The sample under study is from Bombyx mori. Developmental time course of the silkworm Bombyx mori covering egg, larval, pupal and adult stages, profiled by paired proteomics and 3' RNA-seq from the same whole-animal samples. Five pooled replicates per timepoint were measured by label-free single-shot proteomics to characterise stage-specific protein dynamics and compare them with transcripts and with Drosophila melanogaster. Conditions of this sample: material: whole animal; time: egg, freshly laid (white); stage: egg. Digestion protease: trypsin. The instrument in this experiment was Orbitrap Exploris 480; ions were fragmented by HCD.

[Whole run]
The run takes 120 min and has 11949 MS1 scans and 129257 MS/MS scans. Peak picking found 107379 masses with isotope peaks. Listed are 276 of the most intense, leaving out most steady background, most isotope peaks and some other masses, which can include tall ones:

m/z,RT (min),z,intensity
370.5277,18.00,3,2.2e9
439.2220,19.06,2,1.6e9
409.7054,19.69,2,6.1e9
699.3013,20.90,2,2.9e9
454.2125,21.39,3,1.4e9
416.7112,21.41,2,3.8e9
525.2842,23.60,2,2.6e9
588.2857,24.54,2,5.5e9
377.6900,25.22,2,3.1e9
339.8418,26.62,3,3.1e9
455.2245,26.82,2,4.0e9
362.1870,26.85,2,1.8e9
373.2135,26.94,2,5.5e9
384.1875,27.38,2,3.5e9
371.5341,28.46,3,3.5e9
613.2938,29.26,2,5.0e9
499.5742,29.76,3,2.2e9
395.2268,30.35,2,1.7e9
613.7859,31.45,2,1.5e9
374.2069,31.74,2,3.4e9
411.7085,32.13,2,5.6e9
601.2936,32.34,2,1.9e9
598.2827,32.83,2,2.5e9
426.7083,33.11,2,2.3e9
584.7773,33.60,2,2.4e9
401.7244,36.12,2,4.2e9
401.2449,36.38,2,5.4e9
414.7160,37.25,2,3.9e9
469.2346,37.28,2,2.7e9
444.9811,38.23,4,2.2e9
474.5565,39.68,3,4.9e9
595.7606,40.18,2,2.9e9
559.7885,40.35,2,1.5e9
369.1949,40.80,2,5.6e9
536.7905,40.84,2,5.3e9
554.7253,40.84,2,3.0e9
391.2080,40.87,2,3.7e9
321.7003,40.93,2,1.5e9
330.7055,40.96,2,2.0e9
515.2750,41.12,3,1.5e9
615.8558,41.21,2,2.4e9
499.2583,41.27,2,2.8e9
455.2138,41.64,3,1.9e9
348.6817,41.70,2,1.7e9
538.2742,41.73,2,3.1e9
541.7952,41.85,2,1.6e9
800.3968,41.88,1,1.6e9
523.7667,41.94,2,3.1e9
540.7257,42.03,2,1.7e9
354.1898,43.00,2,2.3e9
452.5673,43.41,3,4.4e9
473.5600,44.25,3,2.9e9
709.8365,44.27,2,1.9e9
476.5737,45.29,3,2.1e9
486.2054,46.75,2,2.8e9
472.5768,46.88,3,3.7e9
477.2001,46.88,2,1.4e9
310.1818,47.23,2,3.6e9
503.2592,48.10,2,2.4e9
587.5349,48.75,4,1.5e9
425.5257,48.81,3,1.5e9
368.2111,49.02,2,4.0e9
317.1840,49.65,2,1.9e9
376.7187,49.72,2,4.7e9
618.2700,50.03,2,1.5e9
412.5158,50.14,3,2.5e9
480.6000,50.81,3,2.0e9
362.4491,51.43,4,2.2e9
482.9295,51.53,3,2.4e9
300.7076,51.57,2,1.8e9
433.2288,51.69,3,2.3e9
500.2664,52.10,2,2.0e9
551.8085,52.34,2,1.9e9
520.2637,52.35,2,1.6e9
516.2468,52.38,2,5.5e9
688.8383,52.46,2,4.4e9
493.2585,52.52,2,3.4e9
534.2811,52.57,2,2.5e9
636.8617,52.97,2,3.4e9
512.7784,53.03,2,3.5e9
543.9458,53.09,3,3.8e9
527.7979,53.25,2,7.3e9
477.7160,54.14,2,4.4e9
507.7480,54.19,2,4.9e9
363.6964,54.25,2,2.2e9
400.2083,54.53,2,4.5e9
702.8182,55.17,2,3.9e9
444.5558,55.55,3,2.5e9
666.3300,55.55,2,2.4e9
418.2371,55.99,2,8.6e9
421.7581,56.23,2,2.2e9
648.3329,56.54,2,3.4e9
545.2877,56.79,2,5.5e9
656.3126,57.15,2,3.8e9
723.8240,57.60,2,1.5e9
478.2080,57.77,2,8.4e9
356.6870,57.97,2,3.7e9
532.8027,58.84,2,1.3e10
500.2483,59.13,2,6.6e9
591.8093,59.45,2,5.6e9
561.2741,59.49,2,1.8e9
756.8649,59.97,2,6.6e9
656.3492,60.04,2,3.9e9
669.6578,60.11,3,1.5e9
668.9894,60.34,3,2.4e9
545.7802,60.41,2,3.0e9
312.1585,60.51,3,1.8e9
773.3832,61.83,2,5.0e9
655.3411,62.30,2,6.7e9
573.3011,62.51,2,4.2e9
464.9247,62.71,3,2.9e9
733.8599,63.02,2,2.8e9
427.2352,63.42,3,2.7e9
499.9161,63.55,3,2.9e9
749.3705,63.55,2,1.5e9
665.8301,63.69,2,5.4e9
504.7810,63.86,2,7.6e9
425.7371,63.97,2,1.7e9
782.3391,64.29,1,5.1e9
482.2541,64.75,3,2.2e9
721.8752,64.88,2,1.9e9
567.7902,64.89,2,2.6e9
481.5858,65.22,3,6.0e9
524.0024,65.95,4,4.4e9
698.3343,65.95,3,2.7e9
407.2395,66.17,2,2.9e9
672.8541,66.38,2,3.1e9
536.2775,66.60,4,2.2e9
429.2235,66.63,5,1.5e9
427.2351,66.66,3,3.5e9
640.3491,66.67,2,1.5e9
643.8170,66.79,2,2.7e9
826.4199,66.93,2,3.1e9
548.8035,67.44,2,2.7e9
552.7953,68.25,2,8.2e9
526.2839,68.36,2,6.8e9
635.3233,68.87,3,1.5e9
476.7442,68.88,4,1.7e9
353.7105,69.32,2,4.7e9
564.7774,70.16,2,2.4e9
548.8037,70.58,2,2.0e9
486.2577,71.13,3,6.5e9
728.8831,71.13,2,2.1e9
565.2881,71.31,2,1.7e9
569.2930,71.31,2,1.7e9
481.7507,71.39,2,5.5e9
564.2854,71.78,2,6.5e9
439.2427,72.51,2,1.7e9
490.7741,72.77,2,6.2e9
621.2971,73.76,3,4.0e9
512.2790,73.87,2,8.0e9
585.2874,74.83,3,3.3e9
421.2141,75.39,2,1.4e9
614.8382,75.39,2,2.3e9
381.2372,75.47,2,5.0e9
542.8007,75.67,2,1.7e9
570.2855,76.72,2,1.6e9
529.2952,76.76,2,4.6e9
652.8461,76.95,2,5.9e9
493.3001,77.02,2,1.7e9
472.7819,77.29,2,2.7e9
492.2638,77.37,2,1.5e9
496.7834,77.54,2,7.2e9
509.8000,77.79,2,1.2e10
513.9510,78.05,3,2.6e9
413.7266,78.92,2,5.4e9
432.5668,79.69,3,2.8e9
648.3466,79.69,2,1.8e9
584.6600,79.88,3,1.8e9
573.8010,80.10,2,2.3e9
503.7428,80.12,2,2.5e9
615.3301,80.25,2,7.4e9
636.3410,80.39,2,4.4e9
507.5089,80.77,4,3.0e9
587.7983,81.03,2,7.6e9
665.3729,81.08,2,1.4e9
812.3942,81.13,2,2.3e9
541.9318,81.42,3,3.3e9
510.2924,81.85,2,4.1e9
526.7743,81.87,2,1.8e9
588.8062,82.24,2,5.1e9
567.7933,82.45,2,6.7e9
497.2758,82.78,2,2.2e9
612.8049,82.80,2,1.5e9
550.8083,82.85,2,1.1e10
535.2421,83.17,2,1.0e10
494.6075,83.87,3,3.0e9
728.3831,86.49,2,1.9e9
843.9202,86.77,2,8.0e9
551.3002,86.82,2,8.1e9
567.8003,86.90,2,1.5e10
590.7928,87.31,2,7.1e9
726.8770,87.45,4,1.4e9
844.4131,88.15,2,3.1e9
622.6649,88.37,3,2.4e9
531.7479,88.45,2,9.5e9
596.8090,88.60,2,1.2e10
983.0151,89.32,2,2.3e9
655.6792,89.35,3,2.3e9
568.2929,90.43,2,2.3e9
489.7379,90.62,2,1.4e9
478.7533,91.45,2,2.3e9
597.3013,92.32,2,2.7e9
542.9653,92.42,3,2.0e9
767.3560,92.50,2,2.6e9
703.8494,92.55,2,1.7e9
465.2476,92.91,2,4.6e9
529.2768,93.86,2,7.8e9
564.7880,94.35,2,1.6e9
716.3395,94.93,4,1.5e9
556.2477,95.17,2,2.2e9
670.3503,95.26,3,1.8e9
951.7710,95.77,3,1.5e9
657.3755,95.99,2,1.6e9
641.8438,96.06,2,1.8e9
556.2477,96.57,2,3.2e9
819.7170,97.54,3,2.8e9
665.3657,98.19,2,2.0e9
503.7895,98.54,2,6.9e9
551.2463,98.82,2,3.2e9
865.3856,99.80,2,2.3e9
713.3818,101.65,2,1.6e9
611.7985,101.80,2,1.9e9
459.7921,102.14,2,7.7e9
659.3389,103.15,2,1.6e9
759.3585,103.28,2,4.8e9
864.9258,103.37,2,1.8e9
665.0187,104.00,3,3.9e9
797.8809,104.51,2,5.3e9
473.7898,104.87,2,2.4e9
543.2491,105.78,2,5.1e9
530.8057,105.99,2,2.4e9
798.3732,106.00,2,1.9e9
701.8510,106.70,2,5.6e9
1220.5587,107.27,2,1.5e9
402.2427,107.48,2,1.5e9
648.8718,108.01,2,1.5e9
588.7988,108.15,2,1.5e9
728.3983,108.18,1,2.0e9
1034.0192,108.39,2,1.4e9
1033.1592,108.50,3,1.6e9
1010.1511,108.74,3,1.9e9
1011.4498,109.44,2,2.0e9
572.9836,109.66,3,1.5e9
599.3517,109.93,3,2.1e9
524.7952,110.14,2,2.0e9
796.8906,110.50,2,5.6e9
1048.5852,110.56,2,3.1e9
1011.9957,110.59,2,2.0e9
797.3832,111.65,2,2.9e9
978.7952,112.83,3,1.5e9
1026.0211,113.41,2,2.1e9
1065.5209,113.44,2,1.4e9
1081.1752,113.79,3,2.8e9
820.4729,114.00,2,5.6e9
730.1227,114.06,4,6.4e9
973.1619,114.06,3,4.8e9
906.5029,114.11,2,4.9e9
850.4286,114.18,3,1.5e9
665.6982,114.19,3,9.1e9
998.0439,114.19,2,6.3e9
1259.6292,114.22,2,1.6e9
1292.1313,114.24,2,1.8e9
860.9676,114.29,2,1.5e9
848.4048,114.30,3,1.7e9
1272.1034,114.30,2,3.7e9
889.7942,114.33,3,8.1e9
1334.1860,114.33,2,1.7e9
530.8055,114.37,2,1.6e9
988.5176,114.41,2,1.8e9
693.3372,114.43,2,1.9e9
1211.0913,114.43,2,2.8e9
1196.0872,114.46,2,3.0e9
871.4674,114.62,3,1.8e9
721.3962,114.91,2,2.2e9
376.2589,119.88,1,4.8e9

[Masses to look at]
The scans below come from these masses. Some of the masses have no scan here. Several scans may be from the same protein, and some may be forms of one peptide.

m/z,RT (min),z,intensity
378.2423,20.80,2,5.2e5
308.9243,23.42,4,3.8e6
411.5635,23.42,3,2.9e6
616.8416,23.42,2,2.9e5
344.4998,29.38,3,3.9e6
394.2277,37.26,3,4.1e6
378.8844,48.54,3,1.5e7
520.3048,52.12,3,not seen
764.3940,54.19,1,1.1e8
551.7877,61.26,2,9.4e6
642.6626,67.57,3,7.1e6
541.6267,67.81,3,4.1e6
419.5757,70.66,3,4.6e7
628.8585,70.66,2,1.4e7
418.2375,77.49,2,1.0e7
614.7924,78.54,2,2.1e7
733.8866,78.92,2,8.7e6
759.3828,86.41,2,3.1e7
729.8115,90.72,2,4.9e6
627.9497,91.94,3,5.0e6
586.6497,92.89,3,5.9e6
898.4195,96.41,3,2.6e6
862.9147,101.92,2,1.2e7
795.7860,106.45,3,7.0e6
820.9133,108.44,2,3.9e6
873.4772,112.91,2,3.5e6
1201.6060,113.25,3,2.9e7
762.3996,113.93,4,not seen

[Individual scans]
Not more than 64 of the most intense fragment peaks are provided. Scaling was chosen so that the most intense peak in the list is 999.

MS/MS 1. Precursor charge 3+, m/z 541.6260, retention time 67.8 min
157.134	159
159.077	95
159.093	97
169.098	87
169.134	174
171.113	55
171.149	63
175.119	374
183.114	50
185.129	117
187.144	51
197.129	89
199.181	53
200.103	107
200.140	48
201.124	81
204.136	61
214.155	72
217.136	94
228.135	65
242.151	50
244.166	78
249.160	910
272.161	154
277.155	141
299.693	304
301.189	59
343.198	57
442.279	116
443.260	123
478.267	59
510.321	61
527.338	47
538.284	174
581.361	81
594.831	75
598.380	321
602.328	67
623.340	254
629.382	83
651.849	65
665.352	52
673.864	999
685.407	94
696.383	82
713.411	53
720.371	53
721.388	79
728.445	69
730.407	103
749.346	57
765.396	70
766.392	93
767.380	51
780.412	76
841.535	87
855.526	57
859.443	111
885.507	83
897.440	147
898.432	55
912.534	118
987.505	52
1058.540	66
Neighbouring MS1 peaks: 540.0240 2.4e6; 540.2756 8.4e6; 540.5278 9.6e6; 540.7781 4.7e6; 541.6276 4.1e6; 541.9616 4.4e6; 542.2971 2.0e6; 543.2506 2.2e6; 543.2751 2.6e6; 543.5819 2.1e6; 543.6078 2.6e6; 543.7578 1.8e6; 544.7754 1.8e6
Call: YITGLAQYDAPVRR
Confidence in the match: 99%
Could also be: none in contention
From: Glycogen debranching enzyme (A0A8R2R4E8)
Annotation:
| m/z | ion |
|---|---|
| 157.134 | int LA-CO |
| 159.077 | int TG |
| 169.098 | int AP |
| 169.134 | int PV-CO |
| 171.113 | int GL |
| 175.119 | y1 |
| 185.129 | int LA |
| 197.129 | int PV |
| 200.103 | int AQ |
| 242.151 | int GLA |
| 249.160 | a2 |
| 272.161 | int ITG |
| 277.155 | b2 |
| 299.693 | y5 2+ |
| 343.198 | int TGLA |
| 510.321 | y4-NH3 |
| 527.338 | y4 |
| 538.284 | y9 2+ |
| 594.831 | y10 2+ |
| 598.380 | y5 |
| 623.340 | y11 2+ |
| 665.352 | y12-NH3 2+ |
| 673.864 | y12 2+ |
| 696.383 | y6-NH3 |
| 713.411 | y6 |
| 730.407 | y13 2+ |
| 859.443 | y7-NH3 |
| 987.505 | y8-NH3 |
| 1058.540 | y9-NH3 |

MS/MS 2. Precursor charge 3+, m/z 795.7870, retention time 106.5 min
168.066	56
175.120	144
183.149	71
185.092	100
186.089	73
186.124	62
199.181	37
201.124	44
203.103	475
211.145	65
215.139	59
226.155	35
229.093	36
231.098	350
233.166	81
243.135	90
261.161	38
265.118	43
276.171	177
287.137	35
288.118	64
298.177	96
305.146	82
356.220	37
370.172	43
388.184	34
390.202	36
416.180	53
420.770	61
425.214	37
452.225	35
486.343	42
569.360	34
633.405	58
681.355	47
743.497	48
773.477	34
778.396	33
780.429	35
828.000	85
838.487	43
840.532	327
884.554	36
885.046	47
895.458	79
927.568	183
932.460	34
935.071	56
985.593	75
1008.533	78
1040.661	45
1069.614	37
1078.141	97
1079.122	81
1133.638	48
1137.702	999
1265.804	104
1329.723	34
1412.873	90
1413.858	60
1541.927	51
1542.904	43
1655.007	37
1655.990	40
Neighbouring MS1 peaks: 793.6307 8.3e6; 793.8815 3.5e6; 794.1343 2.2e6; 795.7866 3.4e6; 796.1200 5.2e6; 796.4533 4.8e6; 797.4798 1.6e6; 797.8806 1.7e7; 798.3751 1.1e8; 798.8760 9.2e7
Call: TEGQTTILEFKPLSPGTVVVIR
Confidence in the match: 99%
Could also be: none in contention
From: Glycogen debranching enzyme (A0A8R2R4E8)
Annotation:
| m/z | ion |
|---|---|
| 175.120 | y1 |
| 183.149 | int PL-CO |
| 185.092 | int SP |
| 186.089 | int GQ |
| 201.124 | int LS |
| 203.103 | a2 |
| 211.145 | int PL |
| 215.139 | int TI |
| 226.155 | int KP |
| 231.098 | b2 |
| 243.135 | int LE |
| 276.171 | int FK |
| 287.137 | int GQT |
| 288.118 | b3 |
| 298.177 | int PLS |
| 356.220 | int ILE |
| 388.184 | a4 |
| 390.202 | int LEF |
| 416.180 | b4 |
| 420.770 | y8 2+ |
| 486.343 | y4 |
| 569.360 | y11 2+ |
| 633.405 | y12 2+ |
| 743.497 | y7 |
| 828.000 | y15 2+ |
| 840.532 | y8 |
| 884.554 | y16 2+ |
| 927.568 | y9 |
| 935.071 | y17 2+ |
| 985.593 | y18 2+ |
| 1040.661 | y10 |
| 1069.614 | y20-NH3 2+ |
| 1078.141 | y20 2+ |
| 1133.638 | y21-H2O 2+ |
| 1137.702 | y11 |
| 1265.804 | y12 |
| 1412.873 | y13 |
| 1541.927 | y14 |
| 1655.007 | y15 |

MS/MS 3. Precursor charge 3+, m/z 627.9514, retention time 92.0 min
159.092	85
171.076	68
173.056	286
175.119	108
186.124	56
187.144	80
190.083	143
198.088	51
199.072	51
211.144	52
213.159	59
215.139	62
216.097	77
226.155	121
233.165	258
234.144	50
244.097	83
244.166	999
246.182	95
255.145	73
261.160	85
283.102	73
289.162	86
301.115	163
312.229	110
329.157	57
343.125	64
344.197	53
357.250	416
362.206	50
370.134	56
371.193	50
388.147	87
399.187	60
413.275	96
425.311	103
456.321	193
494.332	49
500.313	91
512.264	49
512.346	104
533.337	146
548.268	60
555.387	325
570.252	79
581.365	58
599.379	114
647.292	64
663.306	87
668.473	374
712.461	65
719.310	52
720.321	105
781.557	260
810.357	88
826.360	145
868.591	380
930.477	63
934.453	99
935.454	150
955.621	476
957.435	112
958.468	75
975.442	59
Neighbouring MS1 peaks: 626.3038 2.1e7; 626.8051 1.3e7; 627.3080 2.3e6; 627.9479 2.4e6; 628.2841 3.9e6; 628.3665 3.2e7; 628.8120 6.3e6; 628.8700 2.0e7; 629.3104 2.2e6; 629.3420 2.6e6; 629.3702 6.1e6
Call: AGSFHFYFVYDNAESK
Confidence in the match: 85%
Could also be: anything else, 15%
From: Glycogen debranching enzyme (A0A8R2R4E8)
Annotation:
| m/z | ion |
|---|---|
| 198.088 | b3-H2O |
| 216.097 | b3 |
| 234.144 | y2 |
| 548.268 | y5 |
| 647.292 | b6 |
| 663.306 | y6 |
| 810.357 | b7 |
| 826.360 | y7 |
| 957.435 | b8 |
Looks chimeric with: GDQSSLIVVLPK [z=2] - b2 173.056, y2 244.166, b3 301.115, y3 357.250, b4 388.147, y4 456.321, y5 555.387, y6 668.473, y7 781.557, y8 868.591, y9 955.621

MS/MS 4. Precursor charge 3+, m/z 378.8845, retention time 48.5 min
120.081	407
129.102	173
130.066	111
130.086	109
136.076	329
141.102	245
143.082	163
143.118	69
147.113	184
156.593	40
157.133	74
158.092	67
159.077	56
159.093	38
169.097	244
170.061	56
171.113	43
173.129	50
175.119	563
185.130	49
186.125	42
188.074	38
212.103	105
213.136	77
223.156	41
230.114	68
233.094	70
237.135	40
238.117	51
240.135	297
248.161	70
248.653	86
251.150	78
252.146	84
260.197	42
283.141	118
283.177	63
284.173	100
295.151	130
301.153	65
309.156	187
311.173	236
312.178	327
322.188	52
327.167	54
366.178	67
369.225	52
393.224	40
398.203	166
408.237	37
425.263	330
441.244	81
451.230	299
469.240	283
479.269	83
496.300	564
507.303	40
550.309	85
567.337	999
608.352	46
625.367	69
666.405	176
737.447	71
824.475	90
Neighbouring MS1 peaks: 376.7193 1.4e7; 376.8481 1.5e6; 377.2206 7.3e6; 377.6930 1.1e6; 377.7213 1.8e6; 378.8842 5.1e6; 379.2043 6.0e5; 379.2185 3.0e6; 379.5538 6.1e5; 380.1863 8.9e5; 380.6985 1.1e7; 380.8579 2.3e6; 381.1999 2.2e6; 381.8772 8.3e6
Call: PAAASAVAALHR
Confidence in the match: 99%
Could also be: none in contention
From: Glycogen debranching enzyme (A0A8R2R4E8)
Annotation:
| m/z | ion |
|---|---|
| 141.102 | a2 |
| 143.082 | int AA |
| 143.118 | int AV-CO |
| 156.593 | y2 2+ |
| 157.133 | int AL-CO |
| 158.092 | y1-NH3 |
| 159.077 | int AS |
| 169.097 | b2 |
| 171.113 | int AV |
| 175.119 | y1 |
| 185.130 | int AL |
| 212.103 | int AAS-H2O |
| 213.136 | y3 2+ |
| 223.156 | int LH-CO |
| 230.114 | int AAS |
| 240.135 | b3 |
| 248.653 | y4 2+ |
| 251.150 | int LH |
| 283.177 | a4 |
| 284.173 | y5 2+ |
| 295.151 | y2-NH3 |
| 301.153 | int AAAS |
| 311.173 | b4 |
| 312.178 | y2 |
| 322.188 | int ALH |
| 369.225 | y7 2+ |
| 393.224 | int AALH |
| 398.203 | b5 |
| 408.237 | y3-NH3 |
| 425.263 | y3 |
| 441.244 | a6 |
| 451.230 | b6-H2O |
| 469.240 | b6 |
| 479.269 | y4-NH3 |
| 496.300 | y4 |
| 567.337 | y5 |
| 666.405 | y6 |
| 737.447 | y7 |
| 824.475 | y8 |

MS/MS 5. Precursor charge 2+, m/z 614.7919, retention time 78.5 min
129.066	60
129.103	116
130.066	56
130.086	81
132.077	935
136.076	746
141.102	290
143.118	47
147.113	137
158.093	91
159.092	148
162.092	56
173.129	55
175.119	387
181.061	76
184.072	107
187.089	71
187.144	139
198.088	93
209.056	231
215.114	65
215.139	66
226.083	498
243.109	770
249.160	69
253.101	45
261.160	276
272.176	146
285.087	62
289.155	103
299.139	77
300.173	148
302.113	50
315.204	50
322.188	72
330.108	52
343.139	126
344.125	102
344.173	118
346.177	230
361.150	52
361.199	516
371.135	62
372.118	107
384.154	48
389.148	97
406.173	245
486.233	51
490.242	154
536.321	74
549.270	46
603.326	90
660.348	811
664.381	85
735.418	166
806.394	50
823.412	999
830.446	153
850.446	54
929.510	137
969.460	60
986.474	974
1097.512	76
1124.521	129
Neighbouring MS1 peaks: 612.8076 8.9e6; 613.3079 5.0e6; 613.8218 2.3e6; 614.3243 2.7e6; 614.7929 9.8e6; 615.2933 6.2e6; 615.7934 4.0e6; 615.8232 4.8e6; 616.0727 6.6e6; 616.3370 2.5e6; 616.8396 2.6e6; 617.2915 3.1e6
Call: NQYYGLEWR
Confidence in the match: 99%
Could also be: none in contention
From: Glycogen debranching enzyme (A0A8R2R4E8)
Annotation:
| m/z | ion |
|---|---|
| 136.076 | immonium Y |
| 158.093 | y1-NH3 |
| 159.092 | immonium W |
| 175.119 | y1 |
| 215.114 | a2 |
| 226.083 | b2-NH3 |
| 243.109 | b2 |
| 344.173 | y2-NH3 |
| 361.199 | y2 |
| 384.154 | int YYG |
| 389.148 | b3-NH3 |
| 406.173 | b3 |
| 486.233 | int GLEW |
| 490.242 | y3 |
| 603.326 | y4 |
| 660.348 | y5 |
| 823.412 | y6 |
| 986.474 | y7 |
| 1097.512 | y8-NH3 |

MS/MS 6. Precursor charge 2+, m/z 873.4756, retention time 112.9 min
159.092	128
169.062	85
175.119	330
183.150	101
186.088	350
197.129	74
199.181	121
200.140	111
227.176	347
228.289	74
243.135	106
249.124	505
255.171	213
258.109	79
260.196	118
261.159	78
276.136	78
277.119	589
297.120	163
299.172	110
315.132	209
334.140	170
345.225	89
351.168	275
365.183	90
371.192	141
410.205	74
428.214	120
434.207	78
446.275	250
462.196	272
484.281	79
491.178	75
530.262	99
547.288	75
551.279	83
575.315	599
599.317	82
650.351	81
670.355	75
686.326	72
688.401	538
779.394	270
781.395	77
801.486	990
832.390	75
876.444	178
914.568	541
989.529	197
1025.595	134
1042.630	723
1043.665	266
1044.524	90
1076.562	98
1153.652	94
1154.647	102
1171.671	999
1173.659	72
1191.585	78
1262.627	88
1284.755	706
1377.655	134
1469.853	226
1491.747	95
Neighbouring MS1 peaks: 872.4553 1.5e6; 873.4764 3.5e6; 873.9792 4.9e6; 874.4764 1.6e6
Call: FEGQLEQILIETGLR
Confidence in the match: 99%
Could also be: none in contention
From: Glycogen debranching enzyme (A0A8R2R4E8)
Annotation:
| m/z | ion |
|---|---|
| 175.119 | y1 |
| 186.088 | int GQ |
| 199.181 | int IL-CO |
| 227.176 | int IL |
| 243.135 | int LE |
| 249.124 | a2 |
| 258.109 | int EQ |
| 277.119 | b2 |
| 297.120 | int EGQ-H2O |
| 299.172 | int GQL |
| 315.132 | int EGQ |
| 334.140 | b3 |
| 345.225 | y3 |
| 371.192 | int QLE |
| 428.214 | int EGQL |
| 434.207 | a4 |
| 446.275 | y4 |
| 462.196 | b4 |
| 484.281 | int LEQI |
| 575.315 | y5 |
| 688.401 | y6 |
| 801.486 | y7 |
| 832.390 | b7 |
| 914.568 | y8 |
| 1025.595 | y9-NH3 |
| 1042.630 | y9 |
| 1153.652 | y10-H2O |
| 1154.647 | y10-NH3 |
| 1171.671 | y10 |
| 1284.755 | y11 |

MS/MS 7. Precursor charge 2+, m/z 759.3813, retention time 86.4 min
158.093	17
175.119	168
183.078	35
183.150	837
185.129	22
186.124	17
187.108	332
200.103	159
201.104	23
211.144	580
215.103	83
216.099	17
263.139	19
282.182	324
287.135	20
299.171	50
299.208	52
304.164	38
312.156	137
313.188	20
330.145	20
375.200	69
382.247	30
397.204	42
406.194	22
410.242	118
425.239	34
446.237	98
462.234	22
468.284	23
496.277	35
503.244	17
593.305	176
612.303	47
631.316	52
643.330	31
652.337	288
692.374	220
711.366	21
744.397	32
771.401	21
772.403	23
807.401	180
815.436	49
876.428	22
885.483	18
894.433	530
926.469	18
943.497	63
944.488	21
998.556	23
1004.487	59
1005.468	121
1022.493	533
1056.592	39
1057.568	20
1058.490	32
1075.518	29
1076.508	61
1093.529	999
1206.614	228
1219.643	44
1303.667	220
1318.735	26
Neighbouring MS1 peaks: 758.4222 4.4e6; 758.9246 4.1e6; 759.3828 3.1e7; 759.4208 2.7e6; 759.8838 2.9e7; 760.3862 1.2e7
Call: DVPLAQSDVFAAER
Confidence in the match: 99%
Could also be: none in contention
From: Glycogen debranching enzyme (A0A8R2R4E8)
Annotation:
| m/z | ion |
|---|---|
| 158.093 | y1-NH3 |
| 175.119 | y1 |
| 183.150 | int PL-CO |
| 185.129 | int LA |
| 187.108 | a2 |
| 200.103 | int AQ |
| 211.144 | int PL |
| 215.103 | b2 |
| 216.099 | int QS |
| 282.182 | int PLA |
| 287.135 | y2-NH3 |
| 304.164 | y2 |
| 312.156 | b3 |
| 313.188 | int LAQ |
| 375.200 | y3 |
| 410.242 | int PLAQ |
| 425.239 | b4 |
| 446.237 | y4 |
| 468.284 | a5 |
| 496.277 | b5 |
| 593.305 | y5 |
| 612.303 | int PLAQSD |
| 643.330 | y12-H2O 2+ |
| 652.337 | y12 2+ |
| 692.374 | y6 |
| 711.366 | b7 |
| 807.401 | y7 |
| 876.428 | y8-H2O |
| 894.433 | y8 |
| 1004.487 | y9-H2O |
| 1005.468 | y9-NH3 |
| 1022.493 | y9 |
| 1075.518 | y10-H2O |
| 1076.508 | y10-NH3 |
| 1093.529 | y10 |
| 1206.614 | y11 |
| 1303.667 | y12 |

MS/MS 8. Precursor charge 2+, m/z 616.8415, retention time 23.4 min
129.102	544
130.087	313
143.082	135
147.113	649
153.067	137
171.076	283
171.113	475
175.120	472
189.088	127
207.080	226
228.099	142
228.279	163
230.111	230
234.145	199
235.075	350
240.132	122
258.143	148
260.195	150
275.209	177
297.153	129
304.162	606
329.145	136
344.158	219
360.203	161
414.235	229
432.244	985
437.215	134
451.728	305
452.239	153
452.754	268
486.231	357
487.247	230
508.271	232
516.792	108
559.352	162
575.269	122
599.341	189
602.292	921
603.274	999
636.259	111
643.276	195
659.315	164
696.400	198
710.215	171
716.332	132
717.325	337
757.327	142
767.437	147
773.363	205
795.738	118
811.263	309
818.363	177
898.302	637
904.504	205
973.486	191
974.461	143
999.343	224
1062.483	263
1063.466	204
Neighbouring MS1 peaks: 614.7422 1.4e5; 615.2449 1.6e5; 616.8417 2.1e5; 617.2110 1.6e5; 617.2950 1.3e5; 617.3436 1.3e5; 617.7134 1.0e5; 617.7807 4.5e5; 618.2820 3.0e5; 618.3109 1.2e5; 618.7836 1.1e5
Call: VTQHAHVEAIK
Confidence in the match: 99%
Could also be: none in contention
From: Glycogen debranching enzyme (A0A8R2R4E8)
Annotation:
| m/z | ion |
|---|---|
| 129.102 | y1-H2O |
| 130.087 | y1-NH3 |
| 147.113 | y1 |
| 260.195 | y2 |
| 451.728 | b8 2+ |
| 452.754 | y8 2+ |
| 487.247 | b9 2+ |
| 508.271 | y9-NH3 2+ |
| 516.792 | y9 2+ |
| 559.352 | y5 |
| 696.400 | y6 |
| 767.437 | y7 |
| 904.504 | y8 |
| 973.486 | b9 |

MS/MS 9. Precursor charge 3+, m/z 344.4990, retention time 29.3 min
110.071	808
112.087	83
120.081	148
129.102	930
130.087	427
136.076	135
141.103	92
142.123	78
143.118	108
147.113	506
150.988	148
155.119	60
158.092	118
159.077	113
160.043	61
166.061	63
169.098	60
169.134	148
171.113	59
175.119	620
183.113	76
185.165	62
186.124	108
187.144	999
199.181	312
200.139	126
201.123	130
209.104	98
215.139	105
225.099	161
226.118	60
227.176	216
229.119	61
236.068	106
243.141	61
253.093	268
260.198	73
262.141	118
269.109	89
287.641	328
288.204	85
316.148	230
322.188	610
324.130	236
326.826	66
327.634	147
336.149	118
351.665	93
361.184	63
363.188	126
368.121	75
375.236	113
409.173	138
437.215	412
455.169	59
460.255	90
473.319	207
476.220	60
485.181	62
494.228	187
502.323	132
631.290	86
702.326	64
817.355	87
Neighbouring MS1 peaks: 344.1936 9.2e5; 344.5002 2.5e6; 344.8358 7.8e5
Call: TIDAHMTDK
Confidence in the match: 99%
Could also be: none in contention
From: Glycogen debranching enzyme (A0A8R2R4E8)
Annotation:
| m/z | ion |
|---|---|
| 110.071 | immonium H |
| 129.102 | y1-H2O |
| 130.087 | y1-NH3 |
| 147.113 | y1 |
| 187.144 | a2 |
| 215.139 | b2 |
| 262.141 | y2 |
| 316.148 | y5 2+ |
| 324.130 | int DAH |
| 351.665 | y6 2+ |
| 363.188 | y3 |
| 437.215 | int IDAH |
| 455.169 | int DAHM |
| 476.220 | y4-H2O |
| 485.181 | int HMTD |
| 494.228 | y4 |
| 631.290 | y5 |
| 702.326 | y6 |
| 817.355 | y7 |

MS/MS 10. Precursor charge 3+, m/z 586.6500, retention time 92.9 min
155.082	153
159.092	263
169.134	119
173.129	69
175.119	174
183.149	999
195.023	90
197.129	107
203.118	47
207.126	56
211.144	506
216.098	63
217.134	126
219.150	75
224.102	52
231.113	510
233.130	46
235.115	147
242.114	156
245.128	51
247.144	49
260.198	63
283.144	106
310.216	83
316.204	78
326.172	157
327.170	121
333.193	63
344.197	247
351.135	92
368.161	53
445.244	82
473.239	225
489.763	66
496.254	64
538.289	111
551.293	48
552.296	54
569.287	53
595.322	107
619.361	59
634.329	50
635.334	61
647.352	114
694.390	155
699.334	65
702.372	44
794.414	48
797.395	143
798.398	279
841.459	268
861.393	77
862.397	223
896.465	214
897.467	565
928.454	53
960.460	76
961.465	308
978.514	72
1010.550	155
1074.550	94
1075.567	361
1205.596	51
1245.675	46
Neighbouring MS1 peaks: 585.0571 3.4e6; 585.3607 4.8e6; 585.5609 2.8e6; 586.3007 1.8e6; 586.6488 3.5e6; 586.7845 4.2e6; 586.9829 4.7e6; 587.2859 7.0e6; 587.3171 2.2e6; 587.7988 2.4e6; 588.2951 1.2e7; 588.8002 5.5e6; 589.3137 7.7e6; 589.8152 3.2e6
Call: PGSLSAGLPHFVVGYTR
Confidence in the match: 99%
Could also be: none in contention
From: Glycogen debranching enzyme (A0A8R2R4E8)
Annotation:
| m/z | ion |
|---|---|
| 155.082 | b2 |
| 175.119 | y1 |
| 224.102 | b3-H2O |
| 242.114 | b3 |
| 489.763 | y8 2+ |
| 496.254 | y4 |
| 538.289 | y9 2+ |
| 595.322 | y5 |
| 694.390 | y6 |
| 702.372 | y13 2+ |
| 841.459 | y7 |
| 978.514 | y8 |
| 1075.567 | y9 |
| 1245.675 | y11 |

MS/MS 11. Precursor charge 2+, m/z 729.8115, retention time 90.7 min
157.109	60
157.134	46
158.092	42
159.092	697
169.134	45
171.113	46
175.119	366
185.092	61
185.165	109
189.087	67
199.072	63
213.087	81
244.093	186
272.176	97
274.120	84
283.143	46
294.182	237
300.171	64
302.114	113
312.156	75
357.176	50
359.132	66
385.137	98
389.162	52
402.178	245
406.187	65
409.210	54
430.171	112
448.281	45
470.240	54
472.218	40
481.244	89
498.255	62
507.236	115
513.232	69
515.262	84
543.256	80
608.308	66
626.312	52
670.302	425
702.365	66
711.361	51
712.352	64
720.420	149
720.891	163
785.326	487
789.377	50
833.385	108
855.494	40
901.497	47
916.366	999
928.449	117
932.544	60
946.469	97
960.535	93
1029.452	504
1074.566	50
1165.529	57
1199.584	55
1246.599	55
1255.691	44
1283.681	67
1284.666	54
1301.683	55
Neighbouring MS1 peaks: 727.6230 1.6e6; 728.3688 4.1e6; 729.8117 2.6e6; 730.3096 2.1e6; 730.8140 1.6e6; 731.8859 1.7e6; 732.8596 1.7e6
Call: AGDWLMDYTC[Carbamidomethyl]AR
Confidence in the match: 99%
Could also be: none in contention
From: Glycogen debranching enzyme (A0A8R2R4E8)
Annotation:
| m/z | ion |
|---|---|
| 157.109 | y1-H2O |
| 158.092 | y1-NH3 |
| 159.092 | immonium W |
| 175.119 | y1 |
| 244.093 | b3 |
| 272.176 | int WL-CO |
| 274.120 | int DW-CO |
| 300.171 | int WL |
| 302.114 | int DW |
| 389.162 | y3-NH3 |
| 402.178 | a4 |
| 406.187 | y3 |
| 430.171 | b4 |
| 472.218 | int GDWL |
| 507.236 | y4 |
| 515.262 | a5 |
| 543.256 | b5 |
| 670.302 | y5 |
| 785.326 | y6 |
| 916.366 | y7 |
| 1029.452 | y8 |

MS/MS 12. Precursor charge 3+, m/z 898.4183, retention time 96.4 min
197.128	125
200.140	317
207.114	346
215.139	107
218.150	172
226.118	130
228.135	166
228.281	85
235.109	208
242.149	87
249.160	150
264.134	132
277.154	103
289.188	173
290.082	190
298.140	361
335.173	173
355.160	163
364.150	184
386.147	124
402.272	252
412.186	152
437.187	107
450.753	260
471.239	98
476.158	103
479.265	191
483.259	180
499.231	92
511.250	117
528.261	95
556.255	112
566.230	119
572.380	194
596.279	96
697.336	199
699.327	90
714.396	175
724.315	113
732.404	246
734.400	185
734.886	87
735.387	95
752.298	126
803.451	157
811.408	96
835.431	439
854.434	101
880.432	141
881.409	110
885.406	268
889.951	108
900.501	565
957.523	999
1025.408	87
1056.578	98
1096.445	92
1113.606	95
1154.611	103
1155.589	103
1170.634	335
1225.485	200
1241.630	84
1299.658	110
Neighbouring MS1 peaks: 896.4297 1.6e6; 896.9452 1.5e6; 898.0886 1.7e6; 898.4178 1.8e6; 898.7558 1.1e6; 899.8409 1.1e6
Call: LYC[Carbamidomethyl]EWSEGAEPAEGGVGPAC[Carbamidomethyl]GILAAK with an M+1 precursor
Confidence in the match: 99%
Could also be: none in contention
From: Glycogen debranching enzyme (A0A8R2R4E8)
Annotation:
| m/z | ion |
|---|---|
| 200.140 | y2-H2O |
| 218.150 | y2 |
| 226.118 | int GPA |
| 249.160 | a2 |
| 277.154 | b2 |
| 289.188 | y3 |
| 290.082 | int C[Carbamidomethyl]E |
| 298.140 | int AEP |
| 355.160 | int GAEP |
| 386.147 | int GPAC[Carbamidomethyl] |
| 402.272 | y4 |
| 412.186 | int PAEGG |
| 437.187 | b3 |
| 450.753 | y9 2+ |
| 476.158 | int C[Carbamidomethyl]EW |
| 479.265 | y10 2+ |
| 511.250 | int PAEGGV |
| 566.230 | b4 |
| 572.380 | y6 |
| 732.404 | y7 |
| 803.451 | y8 |
| 854.434 | y19-NH3 2+ |
| 900.501 | y9 |
| 957.523 | y10 |
| 1025.408 | b8 |
| 1056.578 | y11 |
| 1096.445 | b9 |
| 1113.606 | y12 |
| 1170.634 | y13 |
| 1225.485 | b10 |

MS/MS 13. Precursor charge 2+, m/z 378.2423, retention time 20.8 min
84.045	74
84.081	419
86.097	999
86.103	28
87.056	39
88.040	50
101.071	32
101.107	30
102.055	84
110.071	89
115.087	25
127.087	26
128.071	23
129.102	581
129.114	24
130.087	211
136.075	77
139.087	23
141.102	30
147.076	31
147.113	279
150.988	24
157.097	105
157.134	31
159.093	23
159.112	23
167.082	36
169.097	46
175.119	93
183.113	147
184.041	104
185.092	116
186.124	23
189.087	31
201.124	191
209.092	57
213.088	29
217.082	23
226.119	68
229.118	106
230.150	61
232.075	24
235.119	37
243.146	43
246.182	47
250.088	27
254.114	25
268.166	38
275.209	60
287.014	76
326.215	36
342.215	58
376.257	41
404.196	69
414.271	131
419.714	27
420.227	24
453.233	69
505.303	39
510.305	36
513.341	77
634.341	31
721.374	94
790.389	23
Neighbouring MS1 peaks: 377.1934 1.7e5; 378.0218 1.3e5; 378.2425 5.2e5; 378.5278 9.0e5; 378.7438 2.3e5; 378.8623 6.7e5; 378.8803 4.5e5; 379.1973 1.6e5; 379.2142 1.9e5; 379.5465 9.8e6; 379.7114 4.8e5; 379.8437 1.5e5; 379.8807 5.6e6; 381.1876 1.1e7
Call: no reliable match

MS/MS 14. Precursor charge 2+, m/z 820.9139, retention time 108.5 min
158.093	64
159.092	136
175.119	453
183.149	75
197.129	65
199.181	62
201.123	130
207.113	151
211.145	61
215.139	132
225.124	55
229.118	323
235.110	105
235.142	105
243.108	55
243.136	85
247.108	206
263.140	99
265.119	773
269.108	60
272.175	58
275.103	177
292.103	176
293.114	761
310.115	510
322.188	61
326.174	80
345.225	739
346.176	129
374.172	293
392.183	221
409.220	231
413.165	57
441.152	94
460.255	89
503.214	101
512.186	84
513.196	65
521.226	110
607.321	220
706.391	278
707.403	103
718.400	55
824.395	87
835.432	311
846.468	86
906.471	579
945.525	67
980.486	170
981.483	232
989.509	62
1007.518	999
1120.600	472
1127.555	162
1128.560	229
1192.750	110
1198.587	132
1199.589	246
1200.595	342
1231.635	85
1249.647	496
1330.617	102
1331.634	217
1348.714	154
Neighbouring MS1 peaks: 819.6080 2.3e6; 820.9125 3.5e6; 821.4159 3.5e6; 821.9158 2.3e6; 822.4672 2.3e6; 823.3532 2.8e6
Call: EYVELTAEVFDGLR
Confidence in the match: 99%
Could also be: none in contention
From: Glycogen debranching enzyme (A0A8R2R4E8)
Annotation:
| m/z | ion |
|---|---|
| 158.093 | y1-NH3 |
| 175.119 | y1 |
| 197.129 | int LT-H2O |
| 201.123 | int VE-CO |
| 215.139 | int LT |
| 225.124 | int EL-H2O |
| 229.118 | int VE |
| 243.136 | int EL |
| 263.140 | int YV |
| 265.119 | a2 |
| 275.103 | b2-H2O |
| 293.114 | b2 |
| 345.225 | y3 |
| 374.172 | b3-H2O |
| 392.183 | b3 |
| 460.255 | y4 |
| 503.214 | b4-H2O |
| 521.226 | b4 |
| 607.321 | y5 |
| 706.391 | y6 |
| 835.432 | y7 |
| 906.471 | y8 |
| 989.509 | y9-H2O |
| 1007.518 | y9 |
| 1120.600 | y10 |
| 1231.635 | y11-H2O |
| 1249.647 | y11 |
| 1348.714 | y12 |

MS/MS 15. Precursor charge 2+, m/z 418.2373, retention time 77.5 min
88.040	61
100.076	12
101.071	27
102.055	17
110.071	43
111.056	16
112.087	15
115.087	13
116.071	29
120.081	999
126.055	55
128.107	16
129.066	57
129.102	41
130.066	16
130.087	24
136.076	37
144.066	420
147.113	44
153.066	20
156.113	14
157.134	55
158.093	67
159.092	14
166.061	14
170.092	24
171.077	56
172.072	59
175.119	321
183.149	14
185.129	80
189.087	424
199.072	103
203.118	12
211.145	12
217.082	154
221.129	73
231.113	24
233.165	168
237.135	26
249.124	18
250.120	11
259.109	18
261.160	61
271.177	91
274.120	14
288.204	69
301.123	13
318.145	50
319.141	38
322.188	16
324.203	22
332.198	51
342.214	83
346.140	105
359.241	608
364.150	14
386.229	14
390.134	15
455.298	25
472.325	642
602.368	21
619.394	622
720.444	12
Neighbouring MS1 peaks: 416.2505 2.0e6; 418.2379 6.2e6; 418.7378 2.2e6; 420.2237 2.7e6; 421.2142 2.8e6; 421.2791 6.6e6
Call: DTFIALR
Confidence in the match: 99%
Could also be: none in contention
From: Glycogen debranching enzyme (A0A8R2R4E8)
Annotation:
| m/z | ion |
|---|---|
| 88.040 | a1 |
| 112.087 | immonium R-NH3 |
| 120.081 | immonium F |
| 157.134 | int IA-CO |
| 158.093 | y1-NH3 |
| 175.119 | y1 |
| 185.129 | int IA |
| 189.087 | a2 |
| 199.072 | b2-H2O |
| 217.082 | b2 |
| 221.129 | int TF-CO |
| 231.113 | int TF-H2O |
| 233.165 | int FI-CO |
| 249.124 | int TF |
| 261.160 | int FI |
| 271.177 | y2-NH3 |
| 288.204 | y2 |
| 332.198 | int FIA |
| 342.214 | y3-NH3 |
| 346.140 | b3-H2O |
| 359.241 | y3 |
| 364.150 | b3 |
| 455.298 | y4-NH3 |
| 472.325 | y4 |
| 602.368 | y5-NH3 |
| 619.394 | y5 |
| 720.444 | y6 |

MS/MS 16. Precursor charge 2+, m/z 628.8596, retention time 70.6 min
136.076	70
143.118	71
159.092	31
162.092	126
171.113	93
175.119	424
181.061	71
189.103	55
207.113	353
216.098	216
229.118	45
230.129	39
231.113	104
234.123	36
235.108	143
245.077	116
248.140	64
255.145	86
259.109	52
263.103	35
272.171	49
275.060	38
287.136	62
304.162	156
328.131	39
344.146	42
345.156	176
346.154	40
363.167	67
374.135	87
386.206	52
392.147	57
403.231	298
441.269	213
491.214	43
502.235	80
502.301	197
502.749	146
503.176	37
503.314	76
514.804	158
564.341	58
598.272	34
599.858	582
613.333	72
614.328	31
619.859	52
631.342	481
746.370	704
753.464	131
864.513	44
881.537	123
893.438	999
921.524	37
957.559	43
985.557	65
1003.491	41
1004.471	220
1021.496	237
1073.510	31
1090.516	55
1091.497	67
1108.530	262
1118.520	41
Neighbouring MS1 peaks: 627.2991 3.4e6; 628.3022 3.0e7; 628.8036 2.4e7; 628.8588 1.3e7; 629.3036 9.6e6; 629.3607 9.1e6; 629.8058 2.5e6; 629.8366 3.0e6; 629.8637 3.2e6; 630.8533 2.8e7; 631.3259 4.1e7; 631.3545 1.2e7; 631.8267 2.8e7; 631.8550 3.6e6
Call: EAFRPISALPR
Confidence in the match: 90%
Could also be: none in contention
From: Glycogen debranching enzyme (A0A8R2R4E8)
Annotation:
| m/z | ion |
|---|---|
| 175.119 | y1 |
| 255.145 | y2-NH3 |
| 272.171 | y2 |
| 564.341 | y10 2+ |
| 619.859 | precursor-H2O 2+ |
| 753.464 | y7 |
| 957.559 | a9 |
| 985.557 | b9 |
Looks chimeric with: FSQFDEVVER [z=2] - b2 235.108, y2 304.162, b3 363.167, y3 403.231, y4 502.301, y5 631.342, y6 746.370, y7 893.438, y8 1021.496, y9 1108.530

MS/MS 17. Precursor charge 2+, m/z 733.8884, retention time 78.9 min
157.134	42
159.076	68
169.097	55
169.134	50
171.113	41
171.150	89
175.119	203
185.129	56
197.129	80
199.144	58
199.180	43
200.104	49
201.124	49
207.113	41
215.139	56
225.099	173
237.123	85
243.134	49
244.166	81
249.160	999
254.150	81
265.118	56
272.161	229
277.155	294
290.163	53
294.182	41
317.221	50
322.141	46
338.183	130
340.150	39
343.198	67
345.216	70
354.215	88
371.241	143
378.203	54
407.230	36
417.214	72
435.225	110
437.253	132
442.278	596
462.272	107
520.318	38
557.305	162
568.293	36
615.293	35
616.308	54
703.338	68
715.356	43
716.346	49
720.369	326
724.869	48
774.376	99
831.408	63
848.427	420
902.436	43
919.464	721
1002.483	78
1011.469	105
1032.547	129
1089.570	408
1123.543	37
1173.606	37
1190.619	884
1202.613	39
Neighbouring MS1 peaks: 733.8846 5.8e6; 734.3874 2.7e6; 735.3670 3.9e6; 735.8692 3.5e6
Against scan 1, this peptide measures about 156.09 Da lighter. Recurring here: scan 1's b2 and y1. Moved by the same mass: scan 1's y4 to 371.241 (y3 here), y5 to 442.278 (y4 here), y6 to 557.305 (y5 here).
Call: YITGLAQYDAPVR
Confidence in the match: 99%
Could also be: none in contention
From: Glycogen debranching enzyme (A0A8R2R4E8)
Annotation:
| m/z | ion |
|---|---|
| 157.134 | int LA-CO |
| 159.076 | int TG |
| 169.097 | int AP |
| 169.134 | int PV-CO |
| 171.113 | int GL |
| 175.119 | y1 |
| 185.129 | int LA |
| 197.129 | int PV |
| 200.104 | int AQ |
| 215.139 | int IT |
| 249.160 | a2 |
| 254.150 | int ITG-H2O |
| 272.161 | int ITG |
| 277.155 | b2 |
| 343.198 | int TGLA |
| 354.215 | y3-NH3 |
| 371.241 | y3 |
| 378.203 | b3 |
| 407.230 | a4 |
| 417.214 | b4-H2O |
| 435.225 | b4 |
| 442.278 | y4 |
| 557.305 | y5 |
| 703.338 | y6-NH3 |
| 720.369 | y6 |
| 831.408 | y7-NH3 |
| 848.427 | y7 |
| 902.436 | y8-NH3 |
| 919.464 | y8 |
| 1032.547 | y9 |
| 1089.570 | y10 |
| 1190.619 | y11 |

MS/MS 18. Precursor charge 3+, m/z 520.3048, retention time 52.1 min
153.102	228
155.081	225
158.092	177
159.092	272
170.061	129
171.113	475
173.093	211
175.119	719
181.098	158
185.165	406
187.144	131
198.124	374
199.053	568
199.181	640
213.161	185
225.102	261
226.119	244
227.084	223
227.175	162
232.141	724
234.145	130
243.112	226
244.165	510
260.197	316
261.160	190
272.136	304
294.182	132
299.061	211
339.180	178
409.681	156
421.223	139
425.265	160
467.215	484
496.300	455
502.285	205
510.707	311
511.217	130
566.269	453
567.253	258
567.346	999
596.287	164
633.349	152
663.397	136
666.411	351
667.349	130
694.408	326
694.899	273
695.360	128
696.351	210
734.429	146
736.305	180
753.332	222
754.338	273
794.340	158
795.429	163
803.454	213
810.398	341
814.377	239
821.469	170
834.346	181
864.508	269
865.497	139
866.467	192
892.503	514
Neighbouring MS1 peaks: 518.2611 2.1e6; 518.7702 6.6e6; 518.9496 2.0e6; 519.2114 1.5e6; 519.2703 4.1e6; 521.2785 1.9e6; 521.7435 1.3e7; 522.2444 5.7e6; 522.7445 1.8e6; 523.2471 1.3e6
Call: VAPRPAAASAVAALHR with an M+1 precursor
Confidence in the match: 99%
Could also be: none in contention
From: Glycogen debranching enzyme (A0A8R2R4E8)
Annotation:
| m/z | ion |
|---|---|
| 153.102 | b2-H2O |
| 158.092 | y1-NH3 |
| 171.113 | b2 |
| 175.119 | y1 |
| 261.160 | b5 2+ |
| 425.265 | y3 |
| 496.300 | y4 |
| 567.346 | y5 |
| 663.397 | b7 |
| 666.411 | y6 |
| 694.408 | y14 2+ |
| 734.429 | b8 |
| 803.454 | b9-H2O |
| 821.469 | b9 |
| 864.508 | a10 |
| 892.503 | b10 |

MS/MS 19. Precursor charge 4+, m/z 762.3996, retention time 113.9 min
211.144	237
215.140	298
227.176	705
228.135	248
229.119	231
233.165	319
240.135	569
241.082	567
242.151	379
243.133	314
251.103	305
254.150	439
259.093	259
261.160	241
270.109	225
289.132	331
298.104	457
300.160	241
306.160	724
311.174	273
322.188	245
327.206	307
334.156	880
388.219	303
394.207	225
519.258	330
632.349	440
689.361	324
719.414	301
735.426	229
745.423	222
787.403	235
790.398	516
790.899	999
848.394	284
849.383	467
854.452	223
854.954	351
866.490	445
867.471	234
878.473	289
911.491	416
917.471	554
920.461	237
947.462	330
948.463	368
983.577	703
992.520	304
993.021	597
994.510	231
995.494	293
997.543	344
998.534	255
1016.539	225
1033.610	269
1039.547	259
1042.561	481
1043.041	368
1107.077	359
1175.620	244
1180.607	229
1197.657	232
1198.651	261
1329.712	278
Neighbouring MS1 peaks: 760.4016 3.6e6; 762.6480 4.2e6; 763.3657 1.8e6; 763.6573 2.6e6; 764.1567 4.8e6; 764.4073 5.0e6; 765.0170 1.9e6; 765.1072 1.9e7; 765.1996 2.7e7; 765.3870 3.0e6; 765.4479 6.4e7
Call: EEGAPAAAPLHELLQDALDTHFQGLVFR with an M+1 precursor
Confidence in the match: 55%
Could also be: anything else, 45%
From: Glycogen debranching enzyme (A0A8R2R4E8), if the peptide is right
Annotation:
| m/z | ion |
|---|---|
| 241.082 | b2-H2O |
| 259.093 | b2 |
| 298.104 | b3-H2O |
| 322.188 | y2 |
| 719.414 | y6 |
| 866.490 | y7 |
| 992.520 | y17-H2O 2+ |
| 993.021 | y17-NH3 2+ |

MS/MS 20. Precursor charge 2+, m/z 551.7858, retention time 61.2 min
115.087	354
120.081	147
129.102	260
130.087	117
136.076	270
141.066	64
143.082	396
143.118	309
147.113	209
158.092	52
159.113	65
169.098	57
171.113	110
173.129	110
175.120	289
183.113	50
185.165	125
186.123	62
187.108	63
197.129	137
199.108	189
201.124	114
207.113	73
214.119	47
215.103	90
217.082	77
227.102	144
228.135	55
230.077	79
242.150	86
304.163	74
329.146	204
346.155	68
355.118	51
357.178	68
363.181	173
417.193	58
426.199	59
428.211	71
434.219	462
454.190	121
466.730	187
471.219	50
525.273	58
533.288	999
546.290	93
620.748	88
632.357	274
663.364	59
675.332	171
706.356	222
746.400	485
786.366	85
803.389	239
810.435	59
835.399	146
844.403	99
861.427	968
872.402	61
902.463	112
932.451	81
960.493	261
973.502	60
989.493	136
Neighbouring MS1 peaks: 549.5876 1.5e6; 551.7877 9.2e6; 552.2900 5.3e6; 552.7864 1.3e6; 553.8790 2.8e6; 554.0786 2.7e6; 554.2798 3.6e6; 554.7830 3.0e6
Call: AAVDNVVAGMR
Confidence in the match: 99%
Could also be: none in contention
From: Glycogen debranching enzyme (A0A8R2R4E8)
Annotation:
| m/z | ion |
|---|---|
| 115.087 | a2 |
| 143.082 | b2 |
| 143.118 | int AV-CO |
| 158.092 | y1-NH3 |
| 171.113 | int AV |
| 175.120 | y1 |
| 186.123 | int NV-CO |
| 187.108 | int VD-CO |
| 214.119 | int NV |
| 215.103 | int VD |
| 228.135 | int VAG |
| 230.077 | int DN |
| 242.150 | b3 |
| 329.146 | int VDN |
| 346.155 | y3-NH3 |
| 357.178 | b4 |
| 363.181 | y3 |
| 417.193 | y4-NH3 |
| 434.219 | y4 |
| 454.190 | b5-NH3 |
| 471.219 | b5 |
| 533.288 | y5 |
| 632.357 | y6 |
| 746.400 | y7 |
| 844.403 | y8-NH3 |
| 861.427 | y8 |
| 960.493 | y9 |

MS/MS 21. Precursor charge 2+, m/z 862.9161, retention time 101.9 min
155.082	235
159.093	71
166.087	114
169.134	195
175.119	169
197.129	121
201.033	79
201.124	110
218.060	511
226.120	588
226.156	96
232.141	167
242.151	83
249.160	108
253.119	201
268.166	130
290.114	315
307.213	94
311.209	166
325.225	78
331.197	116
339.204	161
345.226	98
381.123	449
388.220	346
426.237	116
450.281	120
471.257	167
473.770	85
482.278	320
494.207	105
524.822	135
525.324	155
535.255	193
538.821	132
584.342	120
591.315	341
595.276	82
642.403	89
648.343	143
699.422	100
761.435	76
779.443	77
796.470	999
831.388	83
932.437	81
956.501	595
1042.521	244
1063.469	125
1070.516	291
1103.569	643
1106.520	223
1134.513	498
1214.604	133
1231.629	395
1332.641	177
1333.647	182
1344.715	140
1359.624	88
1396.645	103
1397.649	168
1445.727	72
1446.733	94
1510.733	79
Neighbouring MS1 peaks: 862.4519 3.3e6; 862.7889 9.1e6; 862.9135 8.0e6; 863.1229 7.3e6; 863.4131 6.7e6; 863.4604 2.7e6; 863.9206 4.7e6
Call: GC[Carbamidomethyl]YLQFC[Carbamidomethyl]PGPSLLGR
Confidence in the match: 99%
Could also be: none in contention
From: Glycogen debranching enzyme (A0A8R2R4E8)
Annotation:
| m/z | ion |
|---|---|
| 175.119 | y1 |
| 218.060 | b2 |
| 232.141 | y2 |
| 345.226 | y3 |
| 381.123 | b3 |
| 494.207 | b4 |
| 699.422 | y7 |
| 779.443 | y8-NH3 |
| 796.470 | y8 |
| 956.501 | y9 |
| 1103.569 | y10 |
| 1214.604 | y11-NH3 |
| 1231.629 | y11 |
| 1344.715 | y12 |

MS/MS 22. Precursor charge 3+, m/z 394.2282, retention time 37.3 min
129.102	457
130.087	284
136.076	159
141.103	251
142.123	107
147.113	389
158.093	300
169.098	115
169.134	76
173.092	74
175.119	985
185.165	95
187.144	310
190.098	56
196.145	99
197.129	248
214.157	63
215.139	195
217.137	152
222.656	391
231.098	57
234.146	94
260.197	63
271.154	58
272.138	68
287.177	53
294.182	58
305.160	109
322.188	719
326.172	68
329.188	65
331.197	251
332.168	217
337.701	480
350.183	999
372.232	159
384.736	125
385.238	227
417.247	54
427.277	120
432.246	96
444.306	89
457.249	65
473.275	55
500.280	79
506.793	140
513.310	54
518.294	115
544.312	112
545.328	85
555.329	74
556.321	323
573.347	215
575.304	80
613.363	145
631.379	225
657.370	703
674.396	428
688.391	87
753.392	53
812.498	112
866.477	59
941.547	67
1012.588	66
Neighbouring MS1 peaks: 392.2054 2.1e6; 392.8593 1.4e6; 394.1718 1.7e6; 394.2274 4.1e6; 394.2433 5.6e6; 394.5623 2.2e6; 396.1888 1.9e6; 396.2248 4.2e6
Call: APAEAERPVLK
Confidence in the match: 90%
Could also be: none in contention
From: Glycogen debranching enzyme (A0A8R2R4E8)
Annotation:
| m/z | ion |
|---|---|
| 129.102 | y1-H2O |
| 130.087 | y1-NH3 |
| 141.103 | a2 |
| 147.113 | y1 |
| 169.098 | b2 |
| 260.197 | y2 |
| 506.793 | y9 2+ |
| 555.329 | y10 2+ |
| 812.498 | y7 |
| 941.547 | y8 |
| 1012.588 | y9 |

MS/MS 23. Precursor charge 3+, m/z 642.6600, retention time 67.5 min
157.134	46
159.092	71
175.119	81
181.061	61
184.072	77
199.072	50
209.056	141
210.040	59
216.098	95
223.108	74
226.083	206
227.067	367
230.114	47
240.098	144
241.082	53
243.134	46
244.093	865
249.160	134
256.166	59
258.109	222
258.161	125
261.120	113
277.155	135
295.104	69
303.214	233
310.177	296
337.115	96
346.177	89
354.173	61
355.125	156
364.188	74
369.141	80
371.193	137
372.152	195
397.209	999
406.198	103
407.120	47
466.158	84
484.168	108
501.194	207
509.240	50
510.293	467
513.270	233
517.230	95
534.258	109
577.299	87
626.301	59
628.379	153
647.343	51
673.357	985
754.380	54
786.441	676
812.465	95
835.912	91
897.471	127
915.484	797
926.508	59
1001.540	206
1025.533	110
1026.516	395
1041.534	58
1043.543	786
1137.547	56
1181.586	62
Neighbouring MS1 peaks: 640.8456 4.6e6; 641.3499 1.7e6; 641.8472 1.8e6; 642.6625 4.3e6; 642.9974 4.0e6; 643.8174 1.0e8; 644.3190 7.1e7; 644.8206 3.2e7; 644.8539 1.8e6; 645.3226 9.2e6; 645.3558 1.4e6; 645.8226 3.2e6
Call: AALYDLTHDNPSPIDKR
Confidence in the match: 90%
Could also be: none in contention
From: Glycogen debranching enzyme (A0A8R2R4E8)
Annotation:
| m/z | ion |
|---|---|
| 175.119 | y1 |
| 256.166 | b3 |
| 303.214 | y2 |
| 534.258 | b5 |
| 628.379 | y5 |
| 647.343 | b6 |
| 754.380 | y13 2+ |
| 812.465 | y7 |
| 835.912 | y14 2+ |
| 926.508 | y8 |
| 1041.534 | y9 |

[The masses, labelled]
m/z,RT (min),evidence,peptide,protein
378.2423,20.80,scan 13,unknown,-
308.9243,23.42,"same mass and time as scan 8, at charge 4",VTQHAHVEAIK,Glycogen debranching enzyme (A0A8R2R4E8)
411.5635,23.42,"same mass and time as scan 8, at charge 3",VTQHAHVEAIK,Glycogen debranching enzyme (A0A8R2R4E8)
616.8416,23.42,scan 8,VTQHAHVEAIK,Glycogen debranching enzyme (A0A8R2R4E8)
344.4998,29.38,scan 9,TIDAHMTDK,Glycogen debranching enzyme (A0A8R2R4E8)
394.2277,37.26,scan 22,APAEAERPVLK,Glycogen debranching enzyme (A0A8R2R4E8)
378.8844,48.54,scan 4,PAAASAVAALHR,Glycogen debranching enzyme (A0A8R2R4E8)
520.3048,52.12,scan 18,VAPRPAAASAVAALHR with an M+1 precursor,Glycogen debranching enzyme (A0A8R2R4E8)
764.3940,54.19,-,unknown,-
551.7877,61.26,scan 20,AAVDNVVAGMR,Glycogen debranching enzyme (A0A8R2R4E8)
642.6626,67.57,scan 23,AALYDLTHDNPSPIDKR,Glycogen debranching enzyme (A0A8R2R4E8)
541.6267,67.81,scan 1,YITGLAQYDAPVRR,Glycogen debranching enzyme (A0A8R2R4E8)
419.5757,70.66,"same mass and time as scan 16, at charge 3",EAFRPISALPR,Glycogen debranching enzyme (A0A8R2R4E8)
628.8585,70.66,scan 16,EAFRPISALPR,Glycogen debranching enzyme (A0A8R2R4E8)
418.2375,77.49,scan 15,DTFIALR,Glycogen debranching enzyme (A0A8R2R4E8)
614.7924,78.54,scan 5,NQYYGLEWR,Glycogen debranching enzyme (A0A8R2R4E8)
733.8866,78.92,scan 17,YITGLAQYDAPVR,Glycogen debranching enzyme (A0A8R2R4E8)
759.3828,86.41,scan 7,DVPLAQSDVFAAER,Glycogen debranching enzyme (A0A8R2R4E8)
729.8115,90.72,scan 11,AGDWLMDYTC[Carbamidomethyl]AR,Glycogen debranching enzyme (A0A8R2R4E8)
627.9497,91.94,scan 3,AGSFHFYFVYDNAESK,Glycogen debranching enzyme (A0A8R2R4E8)
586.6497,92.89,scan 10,PGSLSAGLPHFVVGYTR,Glycogen debranching enzyme (A0A8R2R4E8)
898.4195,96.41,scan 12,LYC[Carbamidomethyl]EWSEGAEPAEGGVGPAC[Carbamidomethyl]GILAAK with an M+1 precursor,Glycogen debranching enzyme (A0A8R2R4E8)
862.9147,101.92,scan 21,GC[Carbamidomethyl]YLQFC[Carbamidomethyl]PGPSLLGR,Glycogen debranching enzyme (A0A8R2R4E8)
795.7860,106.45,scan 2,TEGQTTILEFKPLSPGTVVVIR,Glycogen debranching enzyme (A0A8R2R4E8)
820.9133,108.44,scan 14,EYVELTAEVFDGLR,Glycogen debranching enzyme (A0A8R2R4E8)
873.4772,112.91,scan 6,FEGQLEQILIETGLR,Glycogen debranching enzyme (A0A8R2R4E8)
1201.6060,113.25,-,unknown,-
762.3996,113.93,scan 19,EEGAPAAAPLHELLQDALDTHFQGLVFR with an M+1 precursor (uncertain),"Glycogen debranching enzyme (A0A8R2R4E8), if the peptide is right"

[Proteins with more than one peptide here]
- Scans 1, 2, 3, 4, 5, 6, 7, 8, 9, 10, 11, 12, 14, 15, 16, 17, 18, 20, 21, 22 and 23: 21 peptides of Glycogen debranching enzyme (A0A8R2R4E8). These scans cover residues 74-88, 112-120, 152-167, 345-355, 396-406, 471-481, 589-602, 697-713, 754-779, 844-858, 873-938, 1022-1033, 1049-1059, 1130-1146, 1151-1157 and 1269-1277 of its 1585 residues. Scan 19 may belong here too.